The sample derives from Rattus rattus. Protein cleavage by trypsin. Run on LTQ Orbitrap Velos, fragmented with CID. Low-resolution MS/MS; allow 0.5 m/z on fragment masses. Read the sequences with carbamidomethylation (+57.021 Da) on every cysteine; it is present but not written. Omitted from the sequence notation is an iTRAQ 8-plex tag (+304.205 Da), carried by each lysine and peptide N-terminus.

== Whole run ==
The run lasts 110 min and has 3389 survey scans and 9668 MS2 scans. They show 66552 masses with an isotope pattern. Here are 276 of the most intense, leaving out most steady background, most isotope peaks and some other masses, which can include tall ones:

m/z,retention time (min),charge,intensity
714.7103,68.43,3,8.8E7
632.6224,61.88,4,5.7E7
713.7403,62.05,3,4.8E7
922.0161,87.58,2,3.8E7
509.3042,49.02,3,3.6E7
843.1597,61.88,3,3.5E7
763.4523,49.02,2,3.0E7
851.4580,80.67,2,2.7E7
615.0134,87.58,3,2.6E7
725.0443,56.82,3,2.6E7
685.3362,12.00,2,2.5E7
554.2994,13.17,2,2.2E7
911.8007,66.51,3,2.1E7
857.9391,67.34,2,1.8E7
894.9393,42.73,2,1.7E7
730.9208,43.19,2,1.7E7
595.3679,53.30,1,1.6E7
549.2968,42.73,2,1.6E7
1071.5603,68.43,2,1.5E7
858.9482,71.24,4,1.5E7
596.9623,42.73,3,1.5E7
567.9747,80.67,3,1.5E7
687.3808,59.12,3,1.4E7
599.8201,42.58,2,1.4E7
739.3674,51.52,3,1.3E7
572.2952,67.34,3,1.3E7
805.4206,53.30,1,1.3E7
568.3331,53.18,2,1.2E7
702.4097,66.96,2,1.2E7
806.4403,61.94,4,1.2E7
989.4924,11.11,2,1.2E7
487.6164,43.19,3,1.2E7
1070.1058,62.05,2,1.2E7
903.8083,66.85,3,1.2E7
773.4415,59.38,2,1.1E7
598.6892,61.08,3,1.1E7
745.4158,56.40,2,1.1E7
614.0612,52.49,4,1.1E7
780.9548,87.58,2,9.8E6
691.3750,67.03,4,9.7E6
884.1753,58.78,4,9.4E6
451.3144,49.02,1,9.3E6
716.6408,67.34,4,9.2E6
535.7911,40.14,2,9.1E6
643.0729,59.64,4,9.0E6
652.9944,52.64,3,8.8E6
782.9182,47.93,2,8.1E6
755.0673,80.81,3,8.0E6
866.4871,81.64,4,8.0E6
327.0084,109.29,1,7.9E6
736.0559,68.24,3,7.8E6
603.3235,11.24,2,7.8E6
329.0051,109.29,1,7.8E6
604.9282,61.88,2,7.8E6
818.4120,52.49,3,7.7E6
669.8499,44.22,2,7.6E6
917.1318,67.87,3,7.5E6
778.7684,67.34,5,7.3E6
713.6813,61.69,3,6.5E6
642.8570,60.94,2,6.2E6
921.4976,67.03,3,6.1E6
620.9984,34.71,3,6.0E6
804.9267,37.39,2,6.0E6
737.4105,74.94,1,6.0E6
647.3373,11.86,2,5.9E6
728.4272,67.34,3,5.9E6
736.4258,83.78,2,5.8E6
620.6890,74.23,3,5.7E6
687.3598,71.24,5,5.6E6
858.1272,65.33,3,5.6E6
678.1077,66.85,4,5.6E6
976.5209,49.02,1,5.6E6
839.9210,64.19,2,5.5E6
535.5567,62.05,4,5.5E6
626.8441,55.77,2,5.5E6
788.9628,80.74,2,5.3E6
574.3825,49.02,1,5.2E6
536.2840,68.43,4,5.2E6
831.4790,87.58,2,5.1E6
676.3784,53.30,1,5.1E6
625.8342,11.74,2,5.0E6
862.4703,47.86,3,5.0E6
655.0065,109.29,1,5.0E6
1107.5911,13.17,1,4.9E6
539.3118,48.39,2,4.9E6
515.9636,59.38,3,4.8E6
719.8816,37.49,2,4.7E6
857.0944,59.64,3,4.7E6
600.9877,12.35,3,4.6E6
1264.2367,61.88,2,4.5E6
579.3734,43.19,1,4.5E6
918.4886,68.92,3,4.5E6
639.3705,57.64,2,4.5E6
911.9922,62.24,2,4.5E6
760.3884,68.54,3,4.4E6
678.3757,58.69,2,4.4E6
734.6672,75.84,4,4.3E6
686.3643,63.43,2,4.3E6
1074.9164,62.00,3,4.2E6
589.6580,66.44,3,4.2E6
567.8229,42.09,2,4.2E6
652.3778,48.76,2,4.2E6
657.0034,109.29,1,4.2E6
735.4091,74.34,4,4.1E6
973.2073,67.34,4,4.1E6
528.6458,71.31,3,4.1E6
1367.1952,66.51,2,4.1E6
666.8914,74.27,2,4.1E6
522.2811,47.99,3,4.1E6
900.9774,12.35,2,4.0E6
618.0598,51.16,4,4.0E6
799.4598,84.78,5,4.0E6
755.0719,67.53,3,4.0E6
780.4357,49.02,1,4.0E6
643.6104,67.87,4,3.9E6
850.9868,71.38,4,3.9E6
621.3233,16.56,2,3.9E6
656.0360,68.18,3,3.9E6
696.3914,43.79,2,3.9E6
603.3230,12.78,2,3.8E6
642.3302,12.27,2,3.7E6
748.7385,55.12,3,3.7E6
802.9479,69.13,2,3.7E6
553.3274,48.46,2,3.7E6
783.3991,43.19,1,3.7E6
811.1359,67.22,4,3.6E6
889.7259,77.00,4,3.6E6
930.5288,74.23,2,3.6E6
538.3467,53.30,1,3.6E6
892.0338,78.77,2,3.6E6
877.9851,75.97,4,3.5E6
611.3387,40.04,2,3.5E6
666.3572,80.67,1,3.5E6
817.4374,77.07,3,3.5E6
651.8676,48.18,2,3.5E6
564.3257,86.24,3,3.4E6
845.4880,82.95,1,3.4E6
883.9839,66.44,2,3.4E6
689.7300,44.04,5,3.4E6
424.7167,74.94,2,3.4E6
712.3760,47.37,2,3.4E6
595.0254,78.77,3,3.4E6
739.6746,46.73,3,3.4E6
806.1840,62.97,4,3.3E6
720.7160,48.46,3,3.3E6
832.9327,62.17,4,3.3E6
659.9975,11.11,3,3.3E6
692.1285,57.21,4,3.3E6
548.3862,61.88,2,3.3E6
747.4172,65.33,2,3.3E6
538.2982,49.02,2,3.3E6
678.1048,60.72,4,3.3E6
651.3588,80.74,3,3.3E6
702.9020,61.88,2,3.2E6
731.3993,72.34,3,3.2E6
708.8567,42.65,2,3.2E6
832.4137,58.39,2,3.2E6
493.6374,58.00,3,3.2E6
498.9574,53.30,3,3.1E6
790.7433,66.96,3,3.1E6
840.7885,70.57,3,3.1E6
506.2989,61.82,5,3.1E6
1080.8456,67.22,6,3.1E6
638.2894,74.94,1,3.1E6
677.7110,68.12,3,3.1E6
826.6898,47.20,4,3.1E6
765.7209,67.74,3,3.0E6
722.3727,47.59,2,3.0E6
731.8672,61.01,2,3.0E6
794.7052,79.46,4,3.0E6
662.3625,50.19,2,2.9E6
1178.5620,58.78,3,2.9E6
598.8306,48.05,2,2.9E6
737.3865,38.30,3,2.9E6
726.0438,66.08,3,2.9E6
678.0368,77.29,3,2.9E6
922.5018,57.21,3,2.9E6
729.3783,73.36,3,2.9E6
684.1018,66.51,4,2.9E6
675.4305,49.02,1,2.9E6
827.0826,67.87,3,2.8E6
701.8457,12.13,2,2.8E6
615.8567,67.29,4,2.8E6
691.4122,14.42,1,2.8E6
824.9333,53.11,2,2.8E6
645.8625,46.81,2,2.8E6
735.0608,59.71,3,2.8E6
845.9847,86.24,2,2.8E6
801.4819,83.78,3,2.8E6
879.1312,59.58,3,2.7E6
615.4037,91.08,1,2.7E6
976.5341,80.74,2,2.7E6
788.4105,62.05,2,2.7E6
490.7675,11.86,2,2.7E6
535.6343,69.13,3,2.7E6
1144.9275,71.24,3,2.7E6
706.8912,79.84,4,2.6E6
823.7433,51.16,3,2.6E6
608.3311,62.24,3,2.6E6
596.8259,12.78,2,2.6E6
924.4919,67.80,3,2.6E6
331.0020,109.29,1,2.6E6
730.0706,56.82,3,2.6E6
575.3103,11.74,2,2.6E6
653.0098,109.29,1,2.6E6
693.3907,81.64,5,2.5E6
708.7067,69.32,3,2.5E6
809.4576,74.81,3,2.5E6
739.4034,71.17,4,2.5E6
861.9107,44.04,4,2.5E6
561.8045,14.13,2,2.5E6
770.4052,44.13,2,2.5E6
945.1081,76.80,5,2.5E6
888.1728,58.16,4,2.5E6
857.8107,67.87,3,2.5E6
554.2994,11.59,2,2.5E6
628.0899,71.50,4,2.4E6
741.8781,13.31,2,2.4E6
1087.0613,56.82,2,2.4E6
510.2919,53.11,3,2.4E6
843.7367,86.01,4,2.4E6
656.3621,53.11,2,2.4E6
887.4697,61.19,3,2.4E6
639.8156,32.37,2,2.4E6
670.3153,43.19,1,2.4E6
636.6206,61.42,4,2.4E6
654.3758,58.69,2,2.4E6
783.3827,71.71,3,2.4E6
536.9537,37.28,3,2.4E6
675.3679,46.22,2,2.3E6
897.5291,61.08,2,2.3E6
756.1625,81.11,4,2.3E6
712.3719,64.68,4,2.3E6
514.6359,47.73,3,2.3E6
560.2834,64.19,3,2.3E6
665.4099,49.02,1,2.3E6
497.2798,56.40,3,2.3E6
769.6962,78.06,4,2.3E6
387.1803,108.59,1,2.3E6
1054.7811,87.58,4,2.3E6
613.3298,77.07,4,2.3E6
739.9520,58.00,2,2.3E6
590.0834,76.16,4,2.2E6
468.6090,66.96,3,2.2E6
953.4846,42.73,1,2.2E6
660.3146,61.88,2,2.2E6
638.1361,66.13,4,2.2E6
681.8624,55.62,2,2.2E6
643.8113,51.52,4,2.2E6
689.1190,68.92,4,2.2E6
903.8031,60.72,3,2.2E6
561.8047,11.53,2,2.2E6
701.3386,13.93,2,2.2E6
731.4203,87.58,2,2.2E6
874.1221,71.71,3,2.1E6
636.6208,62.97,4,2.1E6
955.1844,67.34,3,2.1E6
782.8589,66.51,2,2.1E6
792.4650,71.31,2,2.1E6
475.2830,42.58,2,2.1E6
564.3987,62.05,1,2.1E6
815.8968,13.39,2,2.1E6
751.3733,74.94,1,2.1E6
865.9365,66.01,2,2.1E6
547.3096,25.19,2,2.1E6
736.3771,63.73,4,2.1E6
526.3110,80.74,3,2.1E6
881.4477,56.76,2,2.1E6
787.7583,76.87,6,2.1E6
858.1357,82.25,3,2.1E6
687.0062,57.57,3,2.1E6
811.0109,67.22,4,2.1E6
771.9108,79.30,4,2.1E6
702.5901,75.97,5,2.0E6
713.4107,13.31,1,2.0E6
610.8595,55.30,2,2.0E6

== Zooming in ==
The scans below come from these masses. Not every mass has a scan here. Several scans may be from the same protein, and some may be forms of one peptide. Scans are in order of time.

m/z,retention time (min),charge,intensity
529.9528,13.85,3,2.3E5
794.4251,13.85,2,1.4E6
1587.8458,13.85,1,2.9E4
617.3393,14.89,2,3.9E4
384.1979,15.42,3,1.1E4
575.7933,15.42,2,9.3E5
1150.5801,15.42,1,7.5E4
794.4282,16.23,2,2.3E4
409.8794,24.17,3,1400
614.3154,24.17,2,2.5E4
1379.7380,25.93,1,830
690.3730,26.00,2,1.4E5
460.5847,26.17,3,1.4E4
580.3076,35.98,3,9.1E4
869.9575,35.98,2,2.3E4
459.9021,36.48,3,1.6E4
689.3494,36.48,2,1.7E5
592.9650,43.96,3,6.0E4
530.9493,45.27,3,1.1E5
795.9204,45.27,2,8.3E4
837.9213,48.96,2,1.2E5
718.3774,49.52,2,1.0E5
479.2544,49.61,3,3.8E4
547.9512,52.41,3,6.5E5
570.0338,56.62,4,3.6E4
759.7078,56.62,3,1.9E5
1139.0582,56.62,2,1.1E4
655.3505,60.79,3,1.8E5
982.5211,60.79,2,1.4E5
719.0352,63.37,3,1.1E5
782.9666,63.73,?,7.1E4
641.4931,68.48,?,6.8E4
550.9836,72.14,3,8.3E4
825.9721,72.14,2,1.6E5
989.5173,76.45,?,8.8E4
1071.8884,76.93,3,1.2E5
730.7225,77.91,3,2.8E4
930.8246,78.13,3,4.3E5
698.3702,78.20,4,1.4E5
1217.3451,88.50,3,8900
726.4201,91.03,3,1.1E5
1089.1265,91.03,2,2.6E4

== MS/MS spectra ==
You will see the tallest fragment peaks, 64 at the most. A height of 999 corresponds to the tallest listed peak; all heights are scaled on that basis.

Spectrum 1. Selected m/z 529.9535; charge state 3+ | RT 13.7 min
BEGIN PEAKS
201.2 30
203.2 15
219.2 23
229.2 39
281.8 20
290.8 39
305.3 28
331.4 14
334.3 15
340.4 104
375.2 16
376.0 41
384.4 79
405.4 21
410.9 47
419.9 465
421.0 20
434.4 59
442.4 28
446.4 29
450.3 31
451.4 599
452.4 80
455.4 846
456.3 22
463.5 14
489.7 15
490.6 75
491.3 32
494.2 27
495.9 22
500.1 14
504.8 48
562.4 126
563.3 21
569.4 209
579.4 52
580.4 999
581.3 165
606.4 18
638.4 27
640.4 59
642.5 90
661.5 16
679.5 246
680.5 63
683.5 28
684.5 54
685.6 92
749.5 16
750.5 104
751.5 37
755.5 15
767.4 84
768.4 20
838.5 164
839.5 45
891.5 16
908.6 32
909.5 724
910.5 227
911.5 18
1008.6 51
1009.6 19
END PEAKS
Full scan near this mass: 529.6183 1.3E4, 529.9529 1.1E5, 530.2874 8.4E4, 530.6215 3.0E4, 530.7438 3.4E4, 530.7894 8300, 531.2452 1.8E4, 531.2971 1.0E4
Peaks accounted for: 451.4 y1 +K; 580.4 y2 +E; 290.8 y2^2+; 679.5 y3 +V; 340.4 y3^2+; 750.5 y4 +A; 376.0 y4^2+; 638.4 b3 +EGM(ox); 767.4 b4 +E; 384.4 b4^2+; 838.5 b5 +A; 419.9 b5^2+; 909.5 b6 +A; 455.4 b6^2+; 1008.6 b7 +V; 504.8 b7^2+; 569.4 b8^2+ +E; 562.4 y2-H2O; 495.9 b7-H2O^2+; 452.4 y1 isotope; 563.3 y2-H2O isotope; 581.3 y2 isotope; 680.5 y3 isotope; 751.5 y4 isotope; 768.4 b4 isotope; 839.5 b5 isotope; 910.5 b6 isotope; 1009.6 b7 isotope
Best match: EGM(ox)EAAVEK
Conf.: confident, 99%
From: 5'-3' exoribonuclease (Xrn2, A6K799, Rattus norvegicus)

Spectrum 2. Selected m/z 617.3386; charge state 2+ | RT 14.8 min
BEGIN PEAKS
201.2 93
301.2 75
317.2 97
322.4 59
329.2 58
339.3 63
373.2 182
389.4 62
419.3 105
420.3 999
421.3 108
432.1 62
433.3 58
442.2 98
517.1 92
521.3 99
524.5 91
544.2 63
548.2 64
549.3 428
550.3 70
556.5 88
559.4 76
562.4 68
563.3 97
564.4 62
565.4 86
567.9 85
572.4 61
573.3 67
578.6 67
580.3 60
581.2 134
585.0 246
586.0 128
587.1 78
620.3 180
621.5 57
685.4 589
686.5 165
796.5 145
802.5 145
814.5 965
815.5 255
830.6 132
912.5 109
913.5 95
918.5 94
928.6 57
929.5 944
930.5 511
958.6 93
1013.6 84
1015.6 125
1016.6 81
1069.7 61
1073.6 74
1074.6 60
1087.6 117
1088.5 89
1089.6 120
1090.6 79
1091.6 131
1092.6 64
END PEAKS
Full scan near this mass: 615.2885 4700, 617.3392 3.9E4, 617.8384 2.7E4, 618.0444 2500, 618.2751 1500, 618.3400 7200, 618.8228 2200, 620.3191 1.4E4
Peaks accounted for: 685.4 y6; 814.5 y7 +E; 420.3 b1 +D; 549.3 b2 +E; 620.3 b3 +A; 830.6 b5 +PL; 958.6 b6 +Q; 521.3 a2; 802.5 a5; 421.3 b1 isotope; 550.3 b2 isotope; 686.5 y6 isotope; 815.5 y7 isotope
Best match: DEAPLQTR
Conf.: confident, 98%
From: HEXIM P-TEFb complex subunit 2 (Hexim2, A6HJQ2, Rattus norvegicus)

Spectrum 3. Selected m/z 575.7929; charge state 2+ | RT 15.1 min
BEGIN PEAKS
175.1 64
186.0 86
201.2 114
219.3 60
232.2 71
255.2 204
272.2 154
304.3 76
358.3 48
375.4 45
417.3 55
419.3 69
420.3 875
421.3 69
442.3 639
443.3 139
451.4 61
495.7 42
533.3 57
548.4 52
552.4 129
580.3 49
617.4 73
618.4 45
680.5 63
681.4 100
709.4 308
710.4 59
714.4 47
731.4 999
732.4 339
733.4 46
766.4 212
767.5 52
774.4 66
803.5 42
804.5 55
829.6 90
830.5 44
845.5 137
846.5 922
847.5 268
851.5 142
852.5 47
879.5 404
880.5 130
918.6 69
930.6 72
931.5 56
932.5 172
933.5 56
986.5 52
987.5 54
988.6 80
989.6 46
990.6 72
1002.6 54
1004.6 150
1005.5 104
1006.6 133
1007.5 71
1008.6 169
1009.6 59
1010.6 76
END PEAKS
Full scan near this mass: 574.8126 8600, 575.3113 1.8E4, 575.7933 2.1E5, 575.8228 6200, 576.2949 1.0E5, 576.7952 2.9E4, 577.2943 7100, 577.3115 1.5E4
Peaks accounted for: 175.1 y1 +R; 272.2 y2 +P; 442.3 y4 +GL; 731.4 y6 +CE; 420.3 b1 +D; 580.3 b2 +C; 709.4 b3 +E; 766.4 b4 +G; 879.5 b5 +L; 255.2 y2-NH3; 714.4 y6-NH3; 552.4 a2; 681.4 a3; 851.5 a5; 421.3 b1 isotope; 443.3 y4 isotope; 710.4 b3 isotope; 732.4 y6 isotope; 767.5 b4 isotope; 880.5 b5 isotope
Best match: DCEGLPR
Conf.: confident, 98%
From: 5'-3' exoribonuclease (Xrn2, A6K799, Rattus norvegicus)

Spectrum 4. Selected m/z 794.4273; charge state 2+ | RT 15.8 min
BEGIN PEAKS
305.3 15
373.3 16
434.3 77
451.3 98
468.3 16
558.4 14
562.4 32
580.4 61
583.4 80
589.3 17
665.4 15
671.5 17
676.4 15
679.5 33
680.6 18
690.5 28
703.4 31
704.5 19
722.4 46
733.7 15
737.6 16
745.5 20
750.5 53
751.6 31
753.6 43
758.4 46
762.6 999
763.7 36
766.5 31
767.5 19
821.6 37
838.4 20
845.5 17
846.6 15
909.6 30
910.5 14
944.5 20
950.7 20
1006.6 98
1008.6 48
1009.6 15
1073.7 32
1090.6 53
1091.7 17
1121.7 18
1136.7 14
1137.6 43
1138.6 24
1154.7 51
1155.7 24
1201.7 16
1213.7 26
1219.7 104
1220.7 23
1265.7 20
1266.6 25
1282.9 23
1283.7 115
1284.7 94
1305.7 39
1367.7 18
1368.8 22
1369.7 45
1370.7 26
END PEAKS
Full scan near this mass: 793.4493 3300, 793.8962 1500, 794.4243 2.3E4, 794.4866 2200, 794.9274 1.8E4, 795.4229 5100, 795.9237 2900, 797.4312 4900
The same neutral mass as scan 1, at another charge, but 2 min later. Recurring here: scan 1's b5, b6, b7, y1, y2, y3 and y4.
Peaks accounted for: 451.3 y1 +K; 580.4 y2 +E; 679.5 y3 +V; 750.5 y4 +A; 821.6 y5 +A; 950.7 y6 +E; 1154.7 y8 +GM(ox); 434.3 b1 +E; 838.4 b5; 909.6 b6 +A; 1008.6 b7 +V; 562.4 y2-H2O; 680.6 y3 isotope; 751.6 y4 isotope; 910.5 b6 isotope; 1009.6 b7 isotope; 1155.7 y8 isotope
Best match: EGM(ox)EAAVEK
Conf.: confident, 99%
From: 5'-3' exoribonuclease (Xrn2, A6K799, Rattus norvegicus)

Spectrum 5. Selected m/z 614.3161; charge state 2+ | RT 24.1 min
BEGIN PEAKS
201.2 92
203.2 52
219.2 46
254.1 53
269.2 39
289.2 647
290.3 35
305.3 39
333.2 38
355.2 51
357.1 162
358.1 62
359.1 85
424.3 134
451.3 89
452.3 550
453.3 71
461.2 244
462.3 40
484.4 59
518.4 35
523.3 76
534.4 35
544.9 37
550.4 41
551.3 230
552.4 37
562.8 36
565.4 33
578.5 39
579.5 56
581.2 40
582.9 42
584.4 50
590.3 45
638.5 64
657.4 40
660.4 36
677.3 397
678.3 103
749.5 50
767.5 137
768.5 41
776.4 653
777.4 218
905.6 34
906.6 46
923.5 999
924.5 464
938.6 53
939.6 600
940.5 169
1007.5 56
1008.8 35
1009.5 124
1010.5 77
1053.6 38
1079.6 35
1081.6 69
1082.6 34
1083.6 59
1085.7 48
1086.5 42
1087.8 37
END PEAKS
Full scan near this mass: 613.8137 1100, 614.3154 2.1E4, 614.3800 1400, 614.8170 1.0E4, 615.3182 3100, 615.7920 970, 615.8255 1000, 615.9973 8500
Peaks accounted for: 289.2 y3 +GGR; 461.2 y5 +GD; 590.3 y6 +E; 677.3 y7 +S; 776.4 y8 +V; 452.3 b1 +F; 551.3 b2 +V; 638.5 b3 +S; 767.5 b4 +E; 939.6 b6 +GD; 1053.6 b8 +GG; 749.5 b4-H2O; 424.3 a1; 523.3 a2; 453.3 b1 isotope; 462.3 y5 isotope; 552.4 b2 isotope; 678.3 y7 isotope; 768.5 b4 isotope; 777.4 y8 isotope; 940.5 b6 isotope
Best match: FVSEGDGGR
Conf.: confident, 99%
From: Programmed cell death protein 4 (Pdcd4, Q9JID1, Rattus norvegicus)

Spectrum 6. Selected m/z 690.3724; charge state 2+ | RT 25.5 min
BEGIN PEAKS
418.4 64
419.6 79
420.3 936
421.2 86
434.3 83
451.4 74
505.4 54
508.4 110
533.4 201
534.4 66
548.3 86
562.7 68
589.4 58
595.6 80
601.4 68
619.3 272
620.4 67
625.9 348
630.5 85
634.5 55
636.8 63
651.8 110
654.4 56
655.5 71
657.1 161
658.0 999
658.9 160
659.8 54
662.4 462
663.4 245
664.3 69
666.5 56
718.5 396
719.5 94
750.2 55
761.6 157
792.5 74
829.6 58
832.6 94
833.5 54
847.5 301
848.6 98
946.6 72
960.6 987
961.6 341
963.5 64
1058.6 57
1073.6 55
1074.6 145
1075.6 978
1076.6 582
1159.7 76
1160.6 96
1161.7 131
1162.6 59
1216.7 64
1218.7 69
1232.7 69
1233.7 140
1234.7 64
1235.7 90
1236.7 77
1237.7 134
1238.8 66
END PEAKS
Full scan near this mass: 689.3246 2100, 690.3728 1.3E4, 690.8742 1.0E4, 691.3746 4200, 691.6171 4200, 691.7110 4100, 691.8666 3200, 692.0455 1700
Peaks accounted for: 434.3 y4; 548.3 y5 +N; 619.3 y6 +A; 718.5 y7 +V; 847.5 y8 +E; 960.6 y9 +L; 420.3 b1 +D; 533.4 b2 +L; 662.4 b3 +E; 761.6 b4 +V; 832.6 b5 +A; 946.6 b6 +N; 601.4 y6-H2O; 829.6 y8-H2O; 505.4 a2; 634.5 a3; 421.2 b1 isotope; 534.4 b2 isotope; 620.4 y6 isotope; 663.4 b3 isotope; 719.5 y7 isotope; 833.5 b5 isotope; 848.6 y8 isotope; 961.6 y9 isotope
Best match: DLEVANSTAR
Conf.: confident, 99%
From: Integrator complex subunit 1 (Ints1, F1M8D7, Rattus norvegicus)

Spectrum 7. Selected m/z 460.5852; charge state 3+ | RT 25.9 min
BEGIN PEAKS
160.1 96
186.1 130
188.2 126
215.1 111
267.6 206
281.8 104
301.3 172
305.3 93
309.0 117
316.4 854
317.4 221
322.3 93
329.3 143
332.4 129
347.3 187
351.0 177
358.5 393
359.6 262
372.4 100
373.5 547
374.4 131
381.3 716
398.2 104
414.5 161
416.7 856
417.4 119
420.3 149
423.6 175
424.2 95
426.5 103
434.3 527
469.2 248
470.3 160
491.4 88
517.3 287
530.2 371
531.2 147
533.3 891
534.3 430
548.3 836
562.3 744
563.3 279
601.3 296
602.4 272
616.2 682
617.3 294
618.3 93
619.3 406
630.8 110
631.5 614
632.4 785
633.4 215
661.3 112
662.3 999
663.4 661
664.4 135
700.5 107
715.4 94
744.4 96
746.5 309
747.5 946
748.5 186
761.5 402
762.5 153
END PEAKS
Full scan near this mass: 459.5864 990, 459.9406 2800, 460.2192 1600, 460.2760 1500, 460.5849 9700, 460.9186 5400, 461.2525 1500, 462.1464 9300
Same neutral mass as scan 6, at another charge and at about the same time. Shared peaks include that scan's b1, b2, b3, b4, y4, y5 and y6.
Peaks accounted for: 347.3 y3 +TAR; 434.3 y4 +S; 548.3 y5 +N; 619.3 y6 +A; 424.2 y8^2+ +EV; 420.3 b1 +D; 533.3 b2 +L; 662.3 b3 +E; 761.5 b4 +V; 416.7 b5^2+ +A; 517.3 b7^2+ +NS; 762.5 b4 isotope
Best match: DLEVANSTAR
Conf.: confident, 99%
From: Integrator complex subunit 1 (Ints1, F1M8D7, Rattus norvegicus)

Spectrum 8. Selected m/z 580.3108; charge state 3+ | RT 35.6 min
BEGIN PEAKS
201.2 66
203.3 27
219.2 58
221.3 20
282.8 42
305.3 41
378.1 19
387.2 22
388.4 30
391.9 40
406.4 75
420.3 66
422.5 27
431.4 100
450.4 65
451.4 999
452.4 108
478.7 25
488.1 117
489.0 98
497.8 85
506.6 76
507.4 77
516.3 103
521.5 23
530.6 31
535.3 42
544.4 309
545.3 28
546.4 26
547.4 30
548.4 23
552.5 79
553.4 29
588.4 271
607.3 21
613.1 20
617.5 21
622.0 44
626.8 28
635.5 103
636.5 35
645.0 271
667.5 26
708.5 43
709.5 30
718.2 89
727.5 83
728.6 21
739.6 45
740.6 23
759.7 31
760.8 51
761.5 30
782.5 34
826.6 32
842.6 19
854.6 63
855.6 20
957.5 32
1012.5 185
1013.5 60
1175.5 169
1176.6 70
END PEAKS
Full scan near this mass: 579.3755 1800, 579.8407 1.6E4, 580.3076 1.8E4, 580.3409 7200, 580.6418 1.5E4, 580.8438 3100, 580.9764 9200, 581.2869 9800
Peaks accounted for: 451.4 y1 +K; 282.8 y2^2+ +L; 727.5 y3 +Y; 842.6 y4 +D; 957.5 y5 +D; 667.5 y8^2+ +TQM(ox); 406.4 b1 +T; 507.4 b2 +T; 635.5 b3 +Q; 782.5 b4 +M(ox); 391.9 b4^2+; 1012.5 b6 +DD; 1175.5 b7 +Y; 588.4 b7^2+; 645.0 b8^2+ +L; 547.4 y2-NH3; 497.8 b6-H2O^2+; 452.4 y1 isotope; 636.5 b3 isotope; 728.6 y3 isotope; 1013.5 b6 isotope; 1176.6 b7 isotope
Best match: TTQM(ox)DDYLK
Conf.: confident, 99%
From: Villin-1 (Vil1, A6JVU7, Rattus norvegicus)

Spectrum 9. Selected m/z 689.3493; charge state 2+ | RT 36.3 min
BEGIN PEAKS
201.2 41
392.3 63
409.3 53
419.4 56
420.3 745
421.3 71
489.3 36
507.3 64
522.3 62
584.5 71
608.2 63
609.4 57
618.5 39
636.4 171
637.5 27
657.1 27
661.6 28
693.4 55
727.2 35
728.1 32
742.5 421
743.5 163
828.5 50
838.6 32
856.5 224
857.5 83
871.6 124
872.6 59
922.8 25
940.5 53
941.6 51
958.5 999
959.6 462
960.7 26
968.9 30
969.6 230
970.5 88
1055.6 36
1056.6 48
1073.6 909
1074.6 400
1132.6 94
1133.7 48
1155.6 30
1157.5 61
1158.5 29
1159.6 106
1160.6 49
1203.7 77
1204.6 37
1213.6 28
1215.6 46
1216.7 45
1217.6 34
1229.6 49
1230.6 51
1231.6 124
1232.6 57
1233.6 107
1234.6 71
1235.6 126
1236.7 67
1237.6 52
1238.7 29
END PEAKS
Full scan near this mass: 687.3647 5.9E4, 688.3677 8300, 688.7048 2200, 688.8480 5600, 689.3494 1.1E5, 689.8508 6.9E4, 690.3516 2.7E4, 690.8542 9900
Peaks accounted for: 409.3 y3 +YAR; 522.3 y4 +I; 742.5 y6 +GY; 871.6 y7 +E; 958.5 y8 +S; 420.3 b1 +D; 507.3 b2 +S; 636.4 b3 +E; 693.4 b4 +G; 856.5 b5 +Y; 969.6 b6 +I; 1132.6 b7 +Y; 1203.7 b8 +A; 940.5 y8-H2O; 489.3 b2-H2O; 618.5 b3-H2O; 838.6 b5-H2O; 828.5 a5; 421.3 b1 isotope; 637.5 b3 isotope; 743.5 y6 isotope; 857.5 b5 isotope; 872.6 y7 isotope; 959.6 y8 isotope; 970.5 b6 isotope; 1133.7 b7 isotope; 1204.6 b8 isotope
Best match: DSEGYIYAR
Conf.: confident, 99%
From: Aminoacylase-1A (Acy1a, Q6AYS7, Rattus norvegicus)

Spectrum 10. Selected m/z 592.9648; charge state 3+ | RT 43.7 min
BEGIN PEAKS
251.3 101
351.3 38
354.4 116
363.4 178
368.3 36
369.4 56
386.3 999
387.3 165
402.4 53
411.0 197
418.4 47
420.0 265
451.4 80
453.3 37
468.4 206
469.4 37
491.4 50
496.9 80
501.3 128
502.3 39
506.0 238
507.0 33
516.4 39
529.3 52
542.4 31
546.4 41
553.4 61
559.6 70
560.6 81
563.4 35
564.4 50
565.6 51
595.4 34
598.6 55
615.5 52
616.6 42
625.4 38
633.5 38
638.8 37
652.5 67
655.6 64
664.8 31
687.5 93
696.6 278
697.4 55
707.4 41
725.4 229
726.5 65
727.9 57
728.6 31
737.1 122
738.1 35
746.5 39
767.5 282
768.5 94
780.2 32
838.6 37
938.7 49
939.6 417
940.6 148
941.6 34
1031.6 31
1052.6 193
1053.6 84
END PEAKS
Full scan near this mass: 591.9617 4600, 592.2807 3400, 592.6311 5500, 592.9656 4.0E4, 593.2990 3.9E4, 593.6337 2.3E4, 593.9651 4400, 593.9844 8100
Peaks accounted for: 386.3 y4; 501.3 y5 +D; 251.3 y5^2+; 725.4 y7 +HS; 363.4 y7^2+; 838.6 y8 +L; 420.0 y8^2+; 506.0 y10^2+ +GD; 655.6 y13^2+ +LAD; 468.4 b1 +Y; 652.5 b3 +LA; 767.5 b4 +D; 939.6 b6 +GD; 1052.6 b7 +L; 595.4 b8^2+ +H; 696.6 b10^2+ +SD; 368.3 y4-H2O; 707.4 y7-H2O; 354.4 y7-H2O^2+; 411.0 y8-H2O^2+; 496.9 y10-H2O^2+; 687.5 b10-H2O^2+; 553.4 a2; 387.3 y4 isotope; 469.4 b1 isotope; 502.3 y5 isotope; 726.5 y7 isotope; 768.5 b4 isotope; 940.6 b6 isotope; 1053.6 b7 isotope
Best match: YLADGDLHSDGPGR
Conf.: confident, 99%
From: Claspin (Clspn, D3ZHC3, Rattus norvegicus)

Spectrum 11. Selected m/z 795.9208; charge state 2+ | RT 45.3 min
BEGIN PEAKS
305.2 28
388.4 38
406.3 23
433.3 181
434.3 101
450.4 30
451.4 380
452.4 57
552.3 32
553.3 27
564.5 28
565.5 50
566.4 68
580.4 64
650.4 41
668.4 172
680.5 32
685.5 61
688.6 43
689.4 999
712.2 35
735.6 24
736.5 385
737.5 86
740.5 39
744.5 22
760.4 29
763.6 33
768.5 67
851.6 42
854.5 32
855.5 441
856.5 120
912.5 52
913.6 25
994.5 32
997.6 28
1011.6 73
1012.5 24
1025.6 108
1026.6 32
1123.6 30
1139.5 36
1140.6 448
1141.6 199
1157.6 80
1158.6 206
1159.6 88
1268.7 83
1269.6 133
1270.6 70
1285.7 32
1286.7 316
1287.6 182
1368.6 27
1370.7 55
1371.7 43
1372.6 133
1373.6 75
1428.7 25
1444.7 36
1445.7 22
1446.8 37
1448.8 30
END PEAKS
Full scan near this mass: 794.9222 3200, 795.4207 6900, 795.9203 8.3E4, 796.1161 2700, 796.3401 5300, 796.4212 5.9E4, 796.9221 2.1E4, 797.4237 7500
Peaks accounted for: 451.4 y1 +K; 566.4 y2 +D; 736.5 y4 +GI; 851.6 y5 +D; 1011.6 y6 +C; 1158.6 y7 +F; 433.3 b1 +Q; 580.4 b2 +F; 740.5 b3 +C; 855.5 b4 +D; 912.5 b5 +G; 1025.6 b6 +I; 1140.6 b7 +D; 994.5 y6-NH3; 1123.6 b7-NH3; 552.3 a2; 997.6 a6; 452.4 y1 isotope; 737.5 y4 isotope; 856.5 b4 isotope; 913.6 b5 isotope; 1012.5 y6 isotope; 1026.6 b6 isotope; 1159.6 y7 isotope
Best match: QFCDGIDK
Conf.: confident, 99%
From: Pleckstrin homology-like domain, family B, member 2 (Phldb2, D4A779, Rattus norvegicus)

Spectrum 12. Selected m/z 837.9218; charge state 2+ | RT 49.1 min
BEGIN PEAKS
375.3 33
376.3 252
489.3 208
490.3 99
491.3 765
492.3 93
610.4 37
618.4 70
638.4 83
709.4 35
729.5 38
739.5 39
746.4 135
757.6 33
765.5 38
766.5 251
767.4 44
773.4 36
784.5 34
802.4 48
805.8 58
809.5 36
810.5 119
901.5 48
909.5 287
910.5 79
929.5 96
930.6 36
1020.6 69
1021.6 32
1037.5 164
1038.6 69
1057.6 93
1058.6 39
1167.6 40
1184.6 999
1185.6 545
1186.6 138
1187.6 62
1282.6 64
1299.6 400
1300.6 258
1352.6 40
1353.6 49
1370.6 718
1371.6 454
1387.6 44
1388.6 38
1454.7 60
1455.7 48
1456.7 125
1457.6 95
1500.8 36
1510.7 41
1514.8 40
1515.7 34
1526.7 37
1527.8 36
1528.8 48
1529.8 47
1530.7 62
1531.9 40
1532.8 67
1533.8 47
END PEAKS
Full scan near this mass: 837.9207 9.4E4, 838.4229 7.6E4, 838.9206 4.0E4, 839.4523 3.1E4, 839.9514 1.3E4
Peaks accounted for: 489.3 y4; 618.4 y5 +E; 746.4 y6 +Q; 909.5 y7 +Y; 1037.5 y8 +Q; 1184.6 y9 +F; 1299.6 y10 +D; 376.3 b1 +A; 491.3 b2 +D; 638.4 b3 +F; 766.5 b4 +Q; 929.5 b5 +Y; 1057.6 b6 +Q; 1186.6 b7 +E; 1387.6 b9 +SN; 1500.8 b10 +L; 1020.6 y8-NH3; 1167.6 y9-NH3; 1282.6 y10-NH3; 1370.6 b9-NH3; 610.4 a3; 492.3 b2 isotope; 767.4 b4 isotope; 910.5 y7 isotope; 930.6 b5 isotope; 1021.6 y8-NH3 isotope; 1038.6 y8 isotope; 1058.6 b6 isotope; 1185.6 y9 isotope; 1187.6 b7 isotope; 1300.6 y10 isotope; 1371.6 b9-NH3 isotope; 1388.6 b9 isotope
Best match: ADFQYQESNLR
Conf.: confident, 98%
From: Protein FAM76B (Fam76b, A0A8I6AI20, Rattus norvegicus)

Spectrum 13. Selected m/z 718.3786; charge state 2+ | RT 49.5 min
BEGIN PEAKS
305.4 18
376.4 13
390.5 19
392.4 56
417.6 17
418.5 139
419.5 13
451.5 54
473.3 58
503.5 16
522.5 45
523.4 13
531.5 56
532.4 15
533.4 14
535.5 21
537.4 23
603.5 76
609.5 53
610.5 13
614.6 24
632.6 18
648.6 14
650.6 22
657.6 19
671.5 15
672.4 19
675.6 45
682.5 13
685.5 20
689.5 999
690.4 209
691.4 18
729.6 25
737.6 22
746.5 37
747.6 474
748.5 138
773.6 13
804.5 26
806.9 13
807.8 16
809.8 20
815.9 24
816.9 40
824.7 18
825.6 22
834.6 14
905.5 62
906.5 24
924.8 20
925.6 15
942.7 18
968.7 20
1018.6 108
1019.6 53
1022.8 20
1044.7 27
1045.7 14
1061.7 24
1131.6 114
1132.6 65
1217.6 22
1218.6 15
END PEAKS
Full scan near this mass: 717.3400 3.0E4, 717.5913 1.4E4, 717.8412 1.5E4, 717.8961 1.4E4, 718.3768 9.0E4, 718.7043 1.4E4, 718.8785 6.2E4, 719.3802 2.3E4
Peaks accounted for: 392.4 y3 +GCR; 689.5 y6 +PAE; 804.5 y7 +D; 905.5 y8 +T; 1018.6 y9 +L; 418.5 b1 +L; 531.5 b2 +L; 747.6 b4 +TD; 1044.7 b7 +PAE; 614.6 b3-H2O; 729.6 b4-H2O; 419.5 b1 isotope; 532.4 b2 isotope; 690.4 y6 isotope; 748.5 b4 isotope; 906.5 y8 isotope; 1019.6 y9 isotope; 1045.7 b7 isotope
Best match: LLTDPAEGCR
Conf.: confident, 99%
From: Dynein, axonemal, assembly factor 5 (Dnaaf5, A0ABK0LDA6, Rattus norvegicus)

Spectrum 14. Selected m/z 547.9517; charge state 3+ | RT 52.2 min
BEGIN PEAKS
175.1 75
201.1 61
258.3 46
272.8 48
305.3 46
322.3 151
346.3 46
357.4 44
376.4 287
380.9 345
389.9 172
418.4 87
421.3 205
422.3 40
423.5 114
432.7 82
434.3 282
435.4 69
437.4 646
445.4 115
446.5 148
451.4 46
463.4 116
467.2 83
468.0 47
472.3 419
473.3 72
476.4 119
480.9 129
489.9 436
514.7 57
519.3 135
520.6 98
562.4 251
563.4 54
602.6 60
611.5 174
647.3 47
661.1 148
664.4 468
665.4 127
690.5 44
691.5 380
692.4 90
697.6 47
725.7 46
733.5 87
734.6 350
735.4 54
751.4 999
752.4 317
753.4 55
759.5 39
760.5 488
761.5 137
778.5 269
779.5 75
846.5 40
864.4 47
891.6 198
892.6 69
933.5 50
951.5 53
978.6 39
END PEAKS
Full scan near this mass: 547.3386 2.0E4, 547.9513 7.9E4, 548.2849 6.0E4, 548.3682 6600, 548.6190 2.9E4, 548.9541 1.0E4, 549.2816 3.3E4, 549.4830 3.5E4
Peaks accounted for: 175.1 y1 +R; 322.3 y2 +M(ox); 421.3 y3 +V; 664.4 y5 +QD; 751.4 y6 +S; 864.4 y7 +L; 432.7 y7^2+; 951.5 y8 +S; 476.4 y8^2+; 463.4 b2 +AS; 562.4 b3 +V; 691.5 b4 +E; 778.5 b5 +S; 389.9 b5^2+; 891.6 b6 +L; 446.5 b6^2+; 978.6 b7 +S; 489.9 b7^2+; 611.5 b9^2+ +QD; 661.1 b10^2+ +V; 734.6 b11^2+ +M(ox); 519.3 y4-NH3; 647.3 y5-NH3; 846.5 y7-H2O; 933.5 y8-H2O; 445.4 b2-H2O; 760.5 b5-H2O; 437.4 b6-H2O^2+; 480.9 b7-H2O^2+; 376.4 y6^2+ or b1; 422.3 y3 isotope; 563.4 b3 isotope; 665.4 y5 isotope; 692.4 b4 isotope; 752.4 y6 isotope; 761.5 b5-H2O isotope; 779.5 b5 isotope; 892.6 b6 isotope
Best match: ASVESLSQDVM(ox)R
Conf.: confident, 99%
From: Vacuolar protein sorting-associated protein 52 homolog (Vps52, O55166, Rattus norvegicus)

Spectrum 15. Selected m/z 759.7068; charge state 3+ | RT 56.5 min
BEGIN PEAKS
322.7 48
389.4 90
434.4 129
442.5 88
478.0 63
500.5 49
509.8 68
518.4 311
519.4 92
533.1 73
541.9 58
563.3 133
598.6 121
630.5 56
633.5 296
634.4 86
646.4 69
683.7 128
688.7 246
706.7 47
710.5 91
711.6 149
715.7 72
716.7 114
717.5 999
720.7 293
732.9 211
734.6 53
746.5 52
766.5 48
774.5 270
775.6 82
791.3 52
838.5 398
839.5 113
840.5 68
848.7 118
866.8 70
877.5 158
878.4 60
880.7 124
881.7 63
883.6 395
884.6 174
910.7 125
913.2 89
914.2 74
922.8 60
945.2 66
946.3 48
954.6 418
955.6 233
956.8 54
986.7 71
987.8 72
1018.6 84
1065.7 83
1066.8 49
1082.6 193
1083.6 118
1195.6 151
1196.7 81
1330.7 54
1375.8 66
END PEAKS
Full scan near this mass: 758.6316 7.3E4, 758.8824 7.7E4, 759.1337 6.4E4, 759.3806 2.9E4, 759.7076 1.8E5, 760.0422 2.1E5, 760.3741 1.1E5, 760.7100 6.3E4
Peaks accounted for: 389.4 y3 +LTR; 518.4 y4 +E; 633.5 y5 +D; 746.5 y6 +L; 883.6 y7 +H; 954.6 y8 +A; 478.0 y8^2+; 598.6 y10^2+ +LQ; 720.7 y12^2+ +PM(ox); 922.8 y15^2+ +EM(ox)Q; 434.4 b1 +E; 563.3 b2 +E; 710.5 b3 +M(ox); 838.5 b4 +Q; 766.5 b10^2+; 880.7 b12^2+ +LD; 945.2 b13^2+ +E; 500.5 y4-H2O; 711.6 y12-H2O^2+; 442.5 y7^2+ or y11-H2O^3+; 1082.6 b6 or y9; 1195.6 b7 or y10; 519.4 y4 isotope; 634.4 y5 isotope; 839.5 b4 isotope; 884.6 y7 isotope; 955.6 y8 isotope
Best match: EEM(ox)QPM(ox)LQAHLDELTR
Conf.: confident, 99%
From: Roundabout guidance receptor 2 (Robo2, A0ABK0LCL0, Rattus norvegicus)

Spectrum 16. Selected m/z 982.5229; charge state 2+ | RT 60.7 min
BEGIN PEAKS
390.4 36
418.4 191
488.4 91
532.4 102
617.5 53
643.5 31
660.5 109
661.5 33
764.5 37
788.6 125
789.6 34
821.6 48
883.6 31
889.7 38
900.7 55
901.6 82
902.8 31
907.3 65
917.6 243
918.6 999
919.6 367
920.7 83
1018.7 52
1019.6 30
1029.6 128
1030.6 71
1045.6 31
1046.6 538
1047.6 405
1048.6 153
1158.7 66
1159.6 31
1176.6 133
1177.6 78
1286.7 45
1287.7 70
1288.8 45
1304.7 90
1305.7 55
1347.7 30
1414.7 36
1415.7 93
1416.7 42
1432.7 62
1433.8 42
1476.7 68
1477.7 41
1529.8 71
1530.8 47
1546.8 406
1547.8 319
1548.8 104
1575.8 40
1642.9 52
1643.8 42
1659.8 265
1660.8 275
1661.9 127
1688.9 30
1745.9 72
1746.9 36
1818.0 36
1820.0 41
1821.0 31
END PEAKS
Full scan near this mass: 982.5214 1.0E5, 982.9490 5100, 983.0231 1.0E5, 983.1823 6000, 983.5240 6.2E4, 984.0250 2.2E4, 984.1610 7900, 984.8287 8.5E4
Peaks accounted for: 488.4 y4; 617.5 y5 +E; 764.5 y6 +F; 821.6 y7 +G; 918.6 y8 +P; 1047.6 y9 +E; 1176.6 y10 +E; 1304.7 y11 +Q; 1432.7 y12 +Q; 1546.8 y13 +N; 418.4 b1 +I; 532.4 b2 +N; 660.5 b3 +Q; 788.6 b4 +Q; 917.6 b5 +E; 1046.6 b6 +E; 1347.7 b9 +PGF; 1476.7 b10 +E; 1575.8 b11 +V; 1688.9 b12 +I; 901.6 y8-NH3; 1158.7 y10-H2O; 1286.7 y11-H2O; 1287.7 y11-NH3; 1414.7 y12-H2O; 1415.7 y12-NH3; 1529.8 y13-NH3; 643.5 b3-NH3; 390.4 a1; 889.7 a5; 1018.7 a6; 1029.6 b6-NH3 or y9-H2O; 661.5 b3 isotope; 789.6 b4 isotope; 902.8 y8-NH3 isotope; 919.6 y8 isotope; 1048.6 y9 isotope; 1177.6 y10 isotope; 1288.8 y11-NH3 isotope; 1305.7 y11 isotope; 1416.7 y12-NH3 isotope; 1433.8 y12 isotope; 1477.7 b10 isotope; 1530.8 y13-NH3 isotope; 1547.8 y13 isotope
Best match: INQQEEPGFEVITR
Conf.: confident, 99%
From: TBC1 domain family member 15 (Tbc1d15, A6IGK4, Rattus norvegicus)

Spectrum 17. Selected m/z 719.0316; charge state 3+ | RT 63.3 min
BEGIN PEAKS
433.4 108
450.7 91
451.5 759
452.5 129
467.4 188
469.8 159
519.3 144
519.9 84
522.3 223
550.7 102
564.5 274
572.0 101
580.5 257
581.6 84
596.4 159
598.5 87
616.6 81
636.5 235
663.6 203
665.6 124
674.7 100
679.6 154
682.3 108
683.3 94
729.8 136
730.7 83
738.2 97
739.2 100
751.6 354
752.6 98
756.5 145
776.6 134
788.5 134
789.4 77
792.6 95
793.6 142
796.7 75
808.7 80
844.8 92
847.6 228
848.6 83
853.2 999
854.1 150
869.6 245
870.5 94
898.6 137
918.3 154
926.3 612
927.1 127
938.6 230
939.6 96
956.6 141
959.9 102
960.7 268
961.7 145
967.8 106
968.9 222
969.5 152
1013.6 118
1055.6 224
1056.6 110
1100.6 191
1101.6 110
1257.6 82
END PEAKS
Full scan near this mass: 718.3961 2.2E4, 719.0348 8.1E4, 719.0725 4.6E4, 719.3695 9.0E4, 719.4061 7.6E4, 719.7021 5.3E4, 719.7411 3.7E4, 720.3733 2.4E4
Peaks accounted for: 451.5 y1 +K; 522.3 y2 +A; 636.5 y3 +N; 751.6 y4 +D; 898.6 y5 +F; 1013.6 y6 +D; 1100.6 y7 +S; 433.4 b2 +GA; 596.4 b3 +Y; 756.5 b4 +C; 869.6 b5 +L; 956.6 b6 +S; 1055.6 b7 +V; 572.0 b8^2+ +S; 1257.6 b9 +D; 853.2 b13^2+; 938.6 b6-H2O; 452.5 y1 isotope; 752.6 y4 isotope; 870.5 b5 isotope; 939.6 b6-H2O isotope; 1056.6 b7 isotope; 1101.6 y7 isotope
Best match: GAYCLSVSDFDNAK
Conf.: fairly confident, 90%
From: Proto-oncogene tyrosine-protein kinase Src (Src, Q9WUD9, Rattus norvegicus)

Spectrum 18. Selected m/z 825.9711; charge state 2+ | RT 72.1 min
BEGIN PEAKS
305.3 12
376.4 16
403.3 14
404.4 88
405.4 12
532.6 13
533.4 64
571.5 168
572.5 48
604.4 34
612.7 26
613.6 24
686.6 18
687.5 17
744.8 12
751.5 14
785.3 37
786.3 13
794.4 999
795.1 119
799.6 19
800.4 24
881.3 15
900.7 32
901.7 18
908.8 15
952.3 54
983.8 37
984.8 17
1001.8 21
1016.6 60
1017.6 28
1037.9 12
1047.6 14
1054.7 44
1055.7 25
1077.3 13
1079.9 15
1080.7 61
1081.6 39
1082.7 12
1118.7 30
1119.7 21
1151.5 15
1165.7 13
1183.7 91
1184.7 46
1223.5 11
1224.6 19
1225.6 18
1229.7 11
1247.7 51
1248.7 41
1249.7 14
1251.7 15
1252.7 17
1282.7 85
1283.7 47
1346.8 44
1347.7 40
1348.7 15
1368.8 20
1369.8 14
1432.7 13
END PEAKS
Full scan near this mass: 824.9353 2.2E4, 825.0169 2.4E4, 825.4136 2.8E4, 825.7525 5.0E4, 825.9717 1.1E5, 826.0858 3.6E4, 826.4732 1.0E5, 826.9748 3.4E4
Peaks accounted for: 571.5 y5; 900.7 y8 +TLD; 1118.7 y10 +AM(ox); 1247.7 y11 +E; 404.4 b1 +V; 533.4 b2 +E; 604.4 b3 +A; 1080.7 b7; 1346.8 b10-NH3; 405.4 b1 isotope; 572.5 y5 isotope; 901.7 y8 isotope; 1081.6 b7 isotope; 1119.7 y10 isotope; 1248.7 y11 isotope; 1347.7 b10-NH3 isotope
Best match: VEAM(ox)TLDLAVLR
Conf.: confident, 99%
From: WW domain-containing oxidoreductase (AABR07043897.1, A0ABK0L3D1, Rattus norvegicus)

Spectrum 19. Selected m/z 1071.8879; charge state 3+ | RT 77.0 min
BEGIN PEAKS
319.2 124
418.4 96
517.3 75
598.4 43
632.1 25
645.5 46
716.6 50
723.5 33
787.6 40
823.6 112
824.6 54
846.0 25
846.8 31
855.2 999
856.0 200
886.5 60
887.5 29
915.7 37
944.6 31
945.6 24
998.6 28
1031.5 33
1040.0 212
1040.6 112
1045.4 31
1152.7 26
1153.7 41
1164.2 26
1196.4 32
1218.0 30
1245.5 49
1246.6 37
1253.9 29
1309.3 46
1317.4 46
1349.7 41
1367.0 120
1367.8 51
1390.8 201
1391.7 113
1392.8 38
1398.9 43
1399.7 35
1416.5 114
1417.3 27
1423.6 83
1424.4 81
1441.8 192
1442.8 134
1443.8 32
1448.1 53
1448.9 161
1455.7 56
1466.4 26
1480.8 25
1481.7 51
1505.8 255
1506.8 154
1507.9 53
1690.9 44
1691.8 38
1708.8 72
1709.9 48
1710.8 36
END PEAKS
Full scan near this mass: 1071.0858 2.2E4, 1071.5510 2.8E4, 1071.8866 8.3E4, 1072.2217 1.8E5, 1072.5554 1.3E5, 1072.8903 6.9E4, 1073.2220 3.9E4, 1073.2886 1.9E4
Peaks accounted for: 319.2 y3 +GSR; 823.6 y7; 1708.8 y15; 855.2 y15^2+; 1398.9 y25^2+; 418.4 b1 +L; 517.3 b2 +V; 645.5 b3 +Q; 716.6 b4 +A; 787.6 b5 +A; 915.7 b6 +Q; 1505.8 b11; 1196.4 b19^2+; 1690.9 y15-H2O; 846.0 y15-H2O^2+; 1390.8 b10 or b22^2+; 824.6 y7 isotope; 1506.8 b11 isotope; 1691.8 y15-H2O isotope; 1709.9 y15 isotope
Best match: LVQAAQM(ox)LQSDPYSVPARDYLIDGSR
Conf.: fairly confident, 90%
From: Vinculin (Vcl, P85972, Rattus norvegicus)

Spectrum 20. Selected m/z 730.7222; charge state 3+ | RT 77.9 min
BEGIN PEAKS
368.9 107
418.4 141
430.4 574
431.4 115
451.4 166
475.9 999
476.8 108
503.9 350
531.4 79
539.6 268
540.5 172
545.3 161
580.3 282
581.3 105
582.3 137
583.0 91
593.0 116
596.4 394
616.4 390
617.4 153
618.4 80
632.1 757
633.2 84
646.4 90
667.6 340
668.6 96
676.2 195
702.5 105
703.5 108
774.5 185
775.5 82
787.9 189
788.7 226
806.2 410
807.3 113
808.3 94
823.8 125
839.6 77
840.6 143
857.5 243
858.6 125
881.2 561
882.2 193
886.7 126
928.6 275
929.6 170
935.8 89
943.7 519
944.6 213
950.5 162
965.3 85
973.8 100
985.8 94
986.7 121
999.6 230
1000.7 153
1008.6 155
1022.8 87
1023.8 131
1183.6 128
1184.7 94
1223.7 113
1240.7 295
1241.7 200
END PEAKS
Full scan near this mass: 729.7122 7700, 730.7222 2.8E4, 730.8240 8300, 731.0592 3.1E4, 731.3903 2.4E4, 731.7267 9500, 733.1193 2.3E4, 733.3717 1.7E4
Peaks accounted for: 430.4 y4; 545.3 y5 +D; 616.4 y6 +A; 857.5 y8 +QL; 928.6 y9 +A; 999.6 y10 +A; 1240.7 y12 +QL; 806.2 y15^2+ +RVD; 580.3 b2 +CD; 368.9 b3^2+ +R; 418.4 b4^2+ +V; 950.5 b5 +D; 475.9 b5^2+; 596.4 b7^2+ +QL; 632.1 b8^2+ +A; 667.6 b9^2+ +A; 787.9 b11^2+ +QL; 823.8 b12^2+ +A; 881.2 b13^2+ +D; 1008.6 b16^2+ +LAA; 839.6 y8-H2O; 840.6 y8-NH3; 1223.7 y12-NH3; 431.4 y4 isotope; 581.3 b2 isotope; 617.4 y6 isotope; 858.6 y8 isotope; 929.6 y9 isotope; 1000.7 y10 isotope; 1241.7 y12 isotope
Best match: CDRVDQLAAQLADLAAR
Conf.: confident, 99%
From: Vinculin (Vcl, P85972, Rattus norvegicus)

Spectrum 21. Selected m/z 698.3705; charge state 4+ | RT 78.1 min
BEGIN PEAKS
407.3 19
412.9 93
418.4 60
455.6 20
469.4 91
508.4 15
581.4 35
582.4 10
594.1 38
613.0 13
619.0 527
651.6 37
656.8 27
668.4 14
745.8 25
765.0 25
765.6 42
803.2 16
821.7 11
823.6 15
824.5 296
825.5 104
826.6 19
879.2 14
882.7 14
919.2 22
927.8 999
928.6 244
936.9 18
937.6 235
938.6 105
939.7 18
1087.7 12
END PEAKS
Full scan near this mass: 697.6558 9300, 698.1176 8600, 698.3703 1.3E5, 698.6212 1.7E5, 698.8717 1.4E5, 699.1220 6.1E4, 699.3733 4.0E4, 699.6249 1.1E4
Peaks accounted for: 594.1 y10^2+; 651.6 y11^2+ +D; 765.0 y13^2+ +NL; 927.8 y16^2+ +PDI; 619.0 y16^3+; 656.8 y17^3+ +I; 418.4 b1 +I; 581.4 b2 +Y; 824.5 b4 +NE; 412.9 b4^2+; 937.6 b5 +I; 469.4 b5^2+; 745.8 b10^2+; 582.4 b2 isotope; 825.5 b4 isotope; 938.6 b5 isotope
Best match: IYNEIPDINLDVPHSYSVLER
Conf.: confident, 99%
From: Programmed cell death protein 4 (Pdcd4, Q9JID1, Rattus norvegicus)

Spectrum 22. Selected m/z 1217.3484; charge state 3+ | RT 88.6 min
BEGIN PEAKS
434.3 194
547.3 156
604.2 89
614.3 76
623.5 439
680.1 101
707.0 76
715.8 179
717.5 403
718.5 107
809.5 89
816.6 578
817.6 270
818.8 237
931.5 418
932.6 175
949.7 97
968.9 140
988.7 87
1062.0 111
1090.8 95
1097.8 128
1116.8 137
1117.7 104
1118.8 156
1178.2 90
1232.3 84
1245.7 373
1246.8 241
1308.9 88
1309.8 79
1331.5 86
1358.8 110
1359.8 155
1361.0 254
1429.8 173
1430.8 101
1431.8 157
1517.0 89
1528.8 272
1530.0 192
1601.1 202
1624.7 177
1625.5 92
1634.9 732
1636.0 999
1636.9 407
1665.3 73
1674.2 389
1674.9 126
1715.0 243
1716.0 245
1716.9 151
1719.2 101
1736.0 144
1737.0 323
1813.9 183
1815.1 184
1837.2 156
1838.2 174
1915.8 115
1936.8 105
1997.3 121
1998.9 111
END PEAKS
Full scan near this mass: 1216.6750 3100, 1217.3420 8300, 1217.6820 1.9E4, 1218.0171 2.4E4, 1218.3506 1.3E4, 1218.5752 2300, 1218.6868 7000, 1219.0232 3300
Peaks accounted for: 949.7 y5; 1308.9 y8 +VLF; 1634.9 y11 +PQT; 1736.0 y12 +T; 1837.2 y13 +T; 968.9 y14^2+ +V; 1062.0 y16^2+ +AD; 434.3 b1 +E; 547.3 b2 +L; 717.5 b4 +GL; 816.6 b5 +V; 931.5 b6 +D; 988.7 b7 +G; 1116.8 b8 +Q; 1245.7 b9 +E; 623.5 b9^2+; 1358.8 b10 +L; 680.1 b10^2+; 1429.8 b11 +A; 1528.8 b12 +V; 1715.0 b14 +AD; 1813.9 b15 +V; 614.3 b9-H2O^2+; 718.5 b4 isotope; 817.6 b5 isotope; 1117.7 b8 isotope; 1246.8 b9 isotope; 1309.8 y8 isotope; 1430.8 b11 isotope; 1530.0 b12 isotope; 1716.0 b14 isotope; 1838.2 y13 isotope
Best match: ELGLVDGQELAVADVTTPQTVLFKLHFT
Conf.: confident, 99%
From: NEDD8-activating enzyme E1 catalytic subunit (Uba3, Q99MI7, Rattus norvegicus)

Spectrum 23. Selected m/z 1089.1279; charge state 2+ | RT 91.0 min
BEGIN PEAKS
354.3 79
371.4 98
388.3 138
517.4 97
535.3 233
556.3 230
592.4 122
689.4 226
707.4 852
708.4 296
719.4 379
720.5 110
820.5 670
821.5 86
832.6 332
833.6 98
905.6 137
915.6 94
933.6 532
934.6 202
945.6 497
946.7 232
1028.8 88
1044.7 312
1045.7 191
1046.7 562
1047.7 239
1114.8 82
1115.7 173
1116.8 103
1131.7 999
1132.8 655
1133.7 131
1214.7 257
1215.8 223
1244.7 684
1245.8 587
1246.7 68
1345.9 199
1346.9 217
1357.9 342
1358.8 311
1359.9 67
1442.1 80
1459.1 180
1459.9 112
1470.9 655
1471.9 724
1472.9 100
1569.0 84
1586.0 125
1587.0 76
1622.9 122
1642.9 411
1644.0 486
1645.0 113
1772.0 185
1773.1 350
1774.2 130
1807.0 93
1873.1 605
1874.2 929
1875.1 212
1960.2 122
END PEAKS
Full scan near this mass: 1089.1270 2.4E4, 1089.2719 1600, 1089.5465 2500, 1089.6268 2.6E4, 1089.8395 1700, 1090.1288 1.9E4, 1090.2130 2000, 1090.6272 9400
Peaks accounted for: 371.4 y3 +PVR; 556.3 y5 +GQ; 719.4 y6 +Y; 832.6 y7 +L; 945.6 y8 +L; 1044.7 y9 +V; 1131.7 y10 +S; 1244.7 y11 +L; 1357.9 y12 +L; 1470.9 y13 +L; 1586.0 y14 +D; 1642.9 y15 +G; 1772.0 y16 +E; 535.3 b2 +TE; 592.4 b3 +G; 707.4 b4 +D; 820.5 b5 +L; 933.6 b6 +L; 1046.7 b7 +L; 1345.9 b10 +SVL; 1807.0 b14; 354.3 y3-NH3; 1569.0 y14-NH3; 517.4 b2-H2O; 689.4 b4-H2O; 915.6 b6-H2O; 1028.8 b7-H2O; 1115.7 b8-H2O; 1214.7 b9-H2O; 905.6 a6; 708.4 b4 isotope; 720.5 y6 isotope; 821.5 b5 isotope; 833.6 y7 isotope; 934.6 b6 isotope; 946.7 y8 isotope; 1045.7 y9 isotope; 1047.7 b7 isotope; 1116.8 b8-H2O isotope; 1132.8 y10 isotope; 1215.8 b9-H2O isotope; 1245.8 y11 isotope; 1358.8 y12 isotope; 1471.9 y13 isotope; 1587.0 y14 isotope; 1644.0 y15 isotope
Best match: TEGDLLLSVLLYGQPVR
Conf.: confident, 99%
From: RING-type E3 ubiquitin transferase (Trim3, G3V8D6, Rattus norvegicus)

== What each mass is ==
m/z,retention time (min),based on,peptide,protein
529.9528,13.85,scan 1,EGM(ox)EAAVEK,Xrn2
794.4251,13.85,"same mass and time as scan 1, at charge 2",EGM(ox)EAAVEK,Xrn2
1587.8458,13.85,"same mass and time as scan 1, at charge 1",EGM(ox)EAAVEK,Xrn2
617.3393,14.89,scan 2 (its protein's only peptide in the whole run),DEAPLQTR,Hexim2 (rests on one peptide)
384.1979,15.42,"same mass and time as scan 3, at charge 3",DCEGLPR,Xrn2
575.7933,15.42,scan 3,DCEGLPR,Xrn2
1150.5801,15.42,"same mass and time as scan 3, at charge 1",DCEGLPR,Xrn2
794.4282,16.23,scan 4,EGM(ox)EAAVEK,Xrn2
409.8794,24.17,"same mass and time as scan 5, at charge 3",FVSEGDGGR,Pdcd4
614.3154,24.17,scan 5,FVSEGDGGR,Pdcd4
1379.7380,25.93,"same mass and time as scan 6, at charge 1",DLEVANSTAR,Ints1
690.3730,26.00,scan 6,DLEVANSTAR,Ints1
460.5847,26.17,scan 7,DLEVANSTAR,Ints1
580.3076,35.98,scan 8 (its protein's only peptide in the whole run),TTQM(ox)DDYLK,Vil1 (rests on one peptide)
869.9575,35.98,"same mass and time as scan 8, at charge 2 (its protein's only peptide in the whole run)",TTQM(ox)DDYLK,Vil1 (rests on one peptide)
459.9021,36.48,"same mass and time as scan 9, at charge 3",DSEGYIYAR,Acy1a
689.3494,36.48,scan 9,DSEGYIYAR,Acy1a
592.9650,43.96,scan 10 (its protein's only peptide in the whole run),YLADGDLHSDGPGR,Clspn (rests on one peptide)
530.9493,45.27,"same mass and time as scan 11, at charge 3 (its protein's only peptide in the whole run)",QFCDGIDK,Phldb2 (rests on one peptide)
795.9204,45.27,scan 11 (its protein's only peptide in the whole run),QFCDGIDK,Phldb2 (rests on one peptide)
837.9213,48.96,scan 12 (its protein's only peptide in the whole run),ADFQYQESNLR,Fam76b (rests on one peptide)
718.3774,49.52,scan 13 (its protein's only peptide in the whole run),LLTDPAEGCR,Dnaaf5 (rests on one peptide)
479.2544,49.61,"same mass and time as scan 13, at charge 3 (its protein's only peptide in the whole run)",LLTDPAEGCR,Dnaaf5 (rests on one peptide)
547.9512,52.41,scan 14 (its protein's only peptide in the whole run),ASVESLSQDVM(ox)R,Vps52 (rests on one peptide)
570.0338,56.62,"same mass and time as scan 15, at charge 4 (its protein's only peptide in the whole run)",EEM(ox)QPM(ox)LQAHLDELTR,Robo2 (rests on one peptide)
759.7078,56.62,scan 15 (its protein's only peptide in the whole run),EEM(ox)QPM(ox)LQAHLDELTR,Robo2 (rests on one peptide)
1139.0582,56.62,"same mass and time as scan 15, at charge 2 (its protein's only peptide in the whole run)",EEM(ox)QPM(ox)LQAHLDELTR,Robo2 (rests on one peptide)
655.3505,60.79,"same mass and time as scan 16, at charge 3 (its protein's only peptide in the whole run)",INQQEEPGFEVITR,Tbc1d15 (rests on one peptide)
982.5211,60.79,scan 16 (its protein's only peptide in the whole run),INQQEEPGFEVITR,Tbc1d15 (rests on one peptide)
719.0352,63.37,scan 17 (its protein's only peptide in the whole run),GAYCLSVSDFDNAK,Src (rests on one peptide)
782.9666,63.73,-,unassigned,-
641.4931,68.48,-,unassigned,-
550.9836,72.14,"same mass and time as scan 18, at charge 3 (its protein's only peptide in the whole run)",VEAM(ox)TLDLAVLR,WW domain-containing oxidoreductase (A0ABK0L3D1) (rests on one peptide)
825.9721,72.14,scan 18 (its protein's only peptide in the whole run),VEAM(ox)TLDLAVLR,WW domain-containing oxidoreductase (A0ABK0L3D1) (rests on one peptide)
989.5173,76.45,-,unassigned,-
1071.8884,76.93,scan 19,LVQAAQM(ox)LQSDPYSVPARDYLIDGSR,Vcl
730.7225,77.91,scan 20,CDRVDQLAAQLADLAAR,Vcl
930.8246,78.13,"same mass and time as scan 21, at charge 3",IYNEIPDINLDVPHSYSVLER,Pdcd4
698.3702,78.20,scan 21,IYNEIPDINLDVPHSYSVLER,Pdcd4
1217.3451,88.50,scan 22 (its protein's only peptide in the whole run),ELGLVDGQELAVADVTTPQTVLFKLHFT,Uba3 (rests on one peptide)
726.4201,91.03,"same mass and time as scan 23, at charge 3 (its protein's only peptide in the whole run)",TEGDLLLSVLLYGQPVR,Trim3 (rests on one peptide)
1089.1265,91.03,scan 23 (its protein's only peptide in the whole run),TEGDLLLSVLLYGQPVR,Trim3 (rests on one peptide)

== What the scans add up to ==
- Scans 1, 3 and 4: 2 peptides of 5'-3' exoribonuclease (Xrn2, A6K799, Rattus norvegicus). These scans cover residues 124-132 and 275-281 of its 951 residues.
- Scans 5 and 21: 2 peptides of Programmed cell death protein 4 (Pdcd4, Q9JID1, Rattus norvegicus). These scans cover residues 408-428 and 455-463 of its 469 residues.
- Scans 19 and 20: 2 peptides of Vinculin (Vcl, P85972, Rattus norvegicus). These scans cover residues 88-113 and 545-561 of its 1066 residues.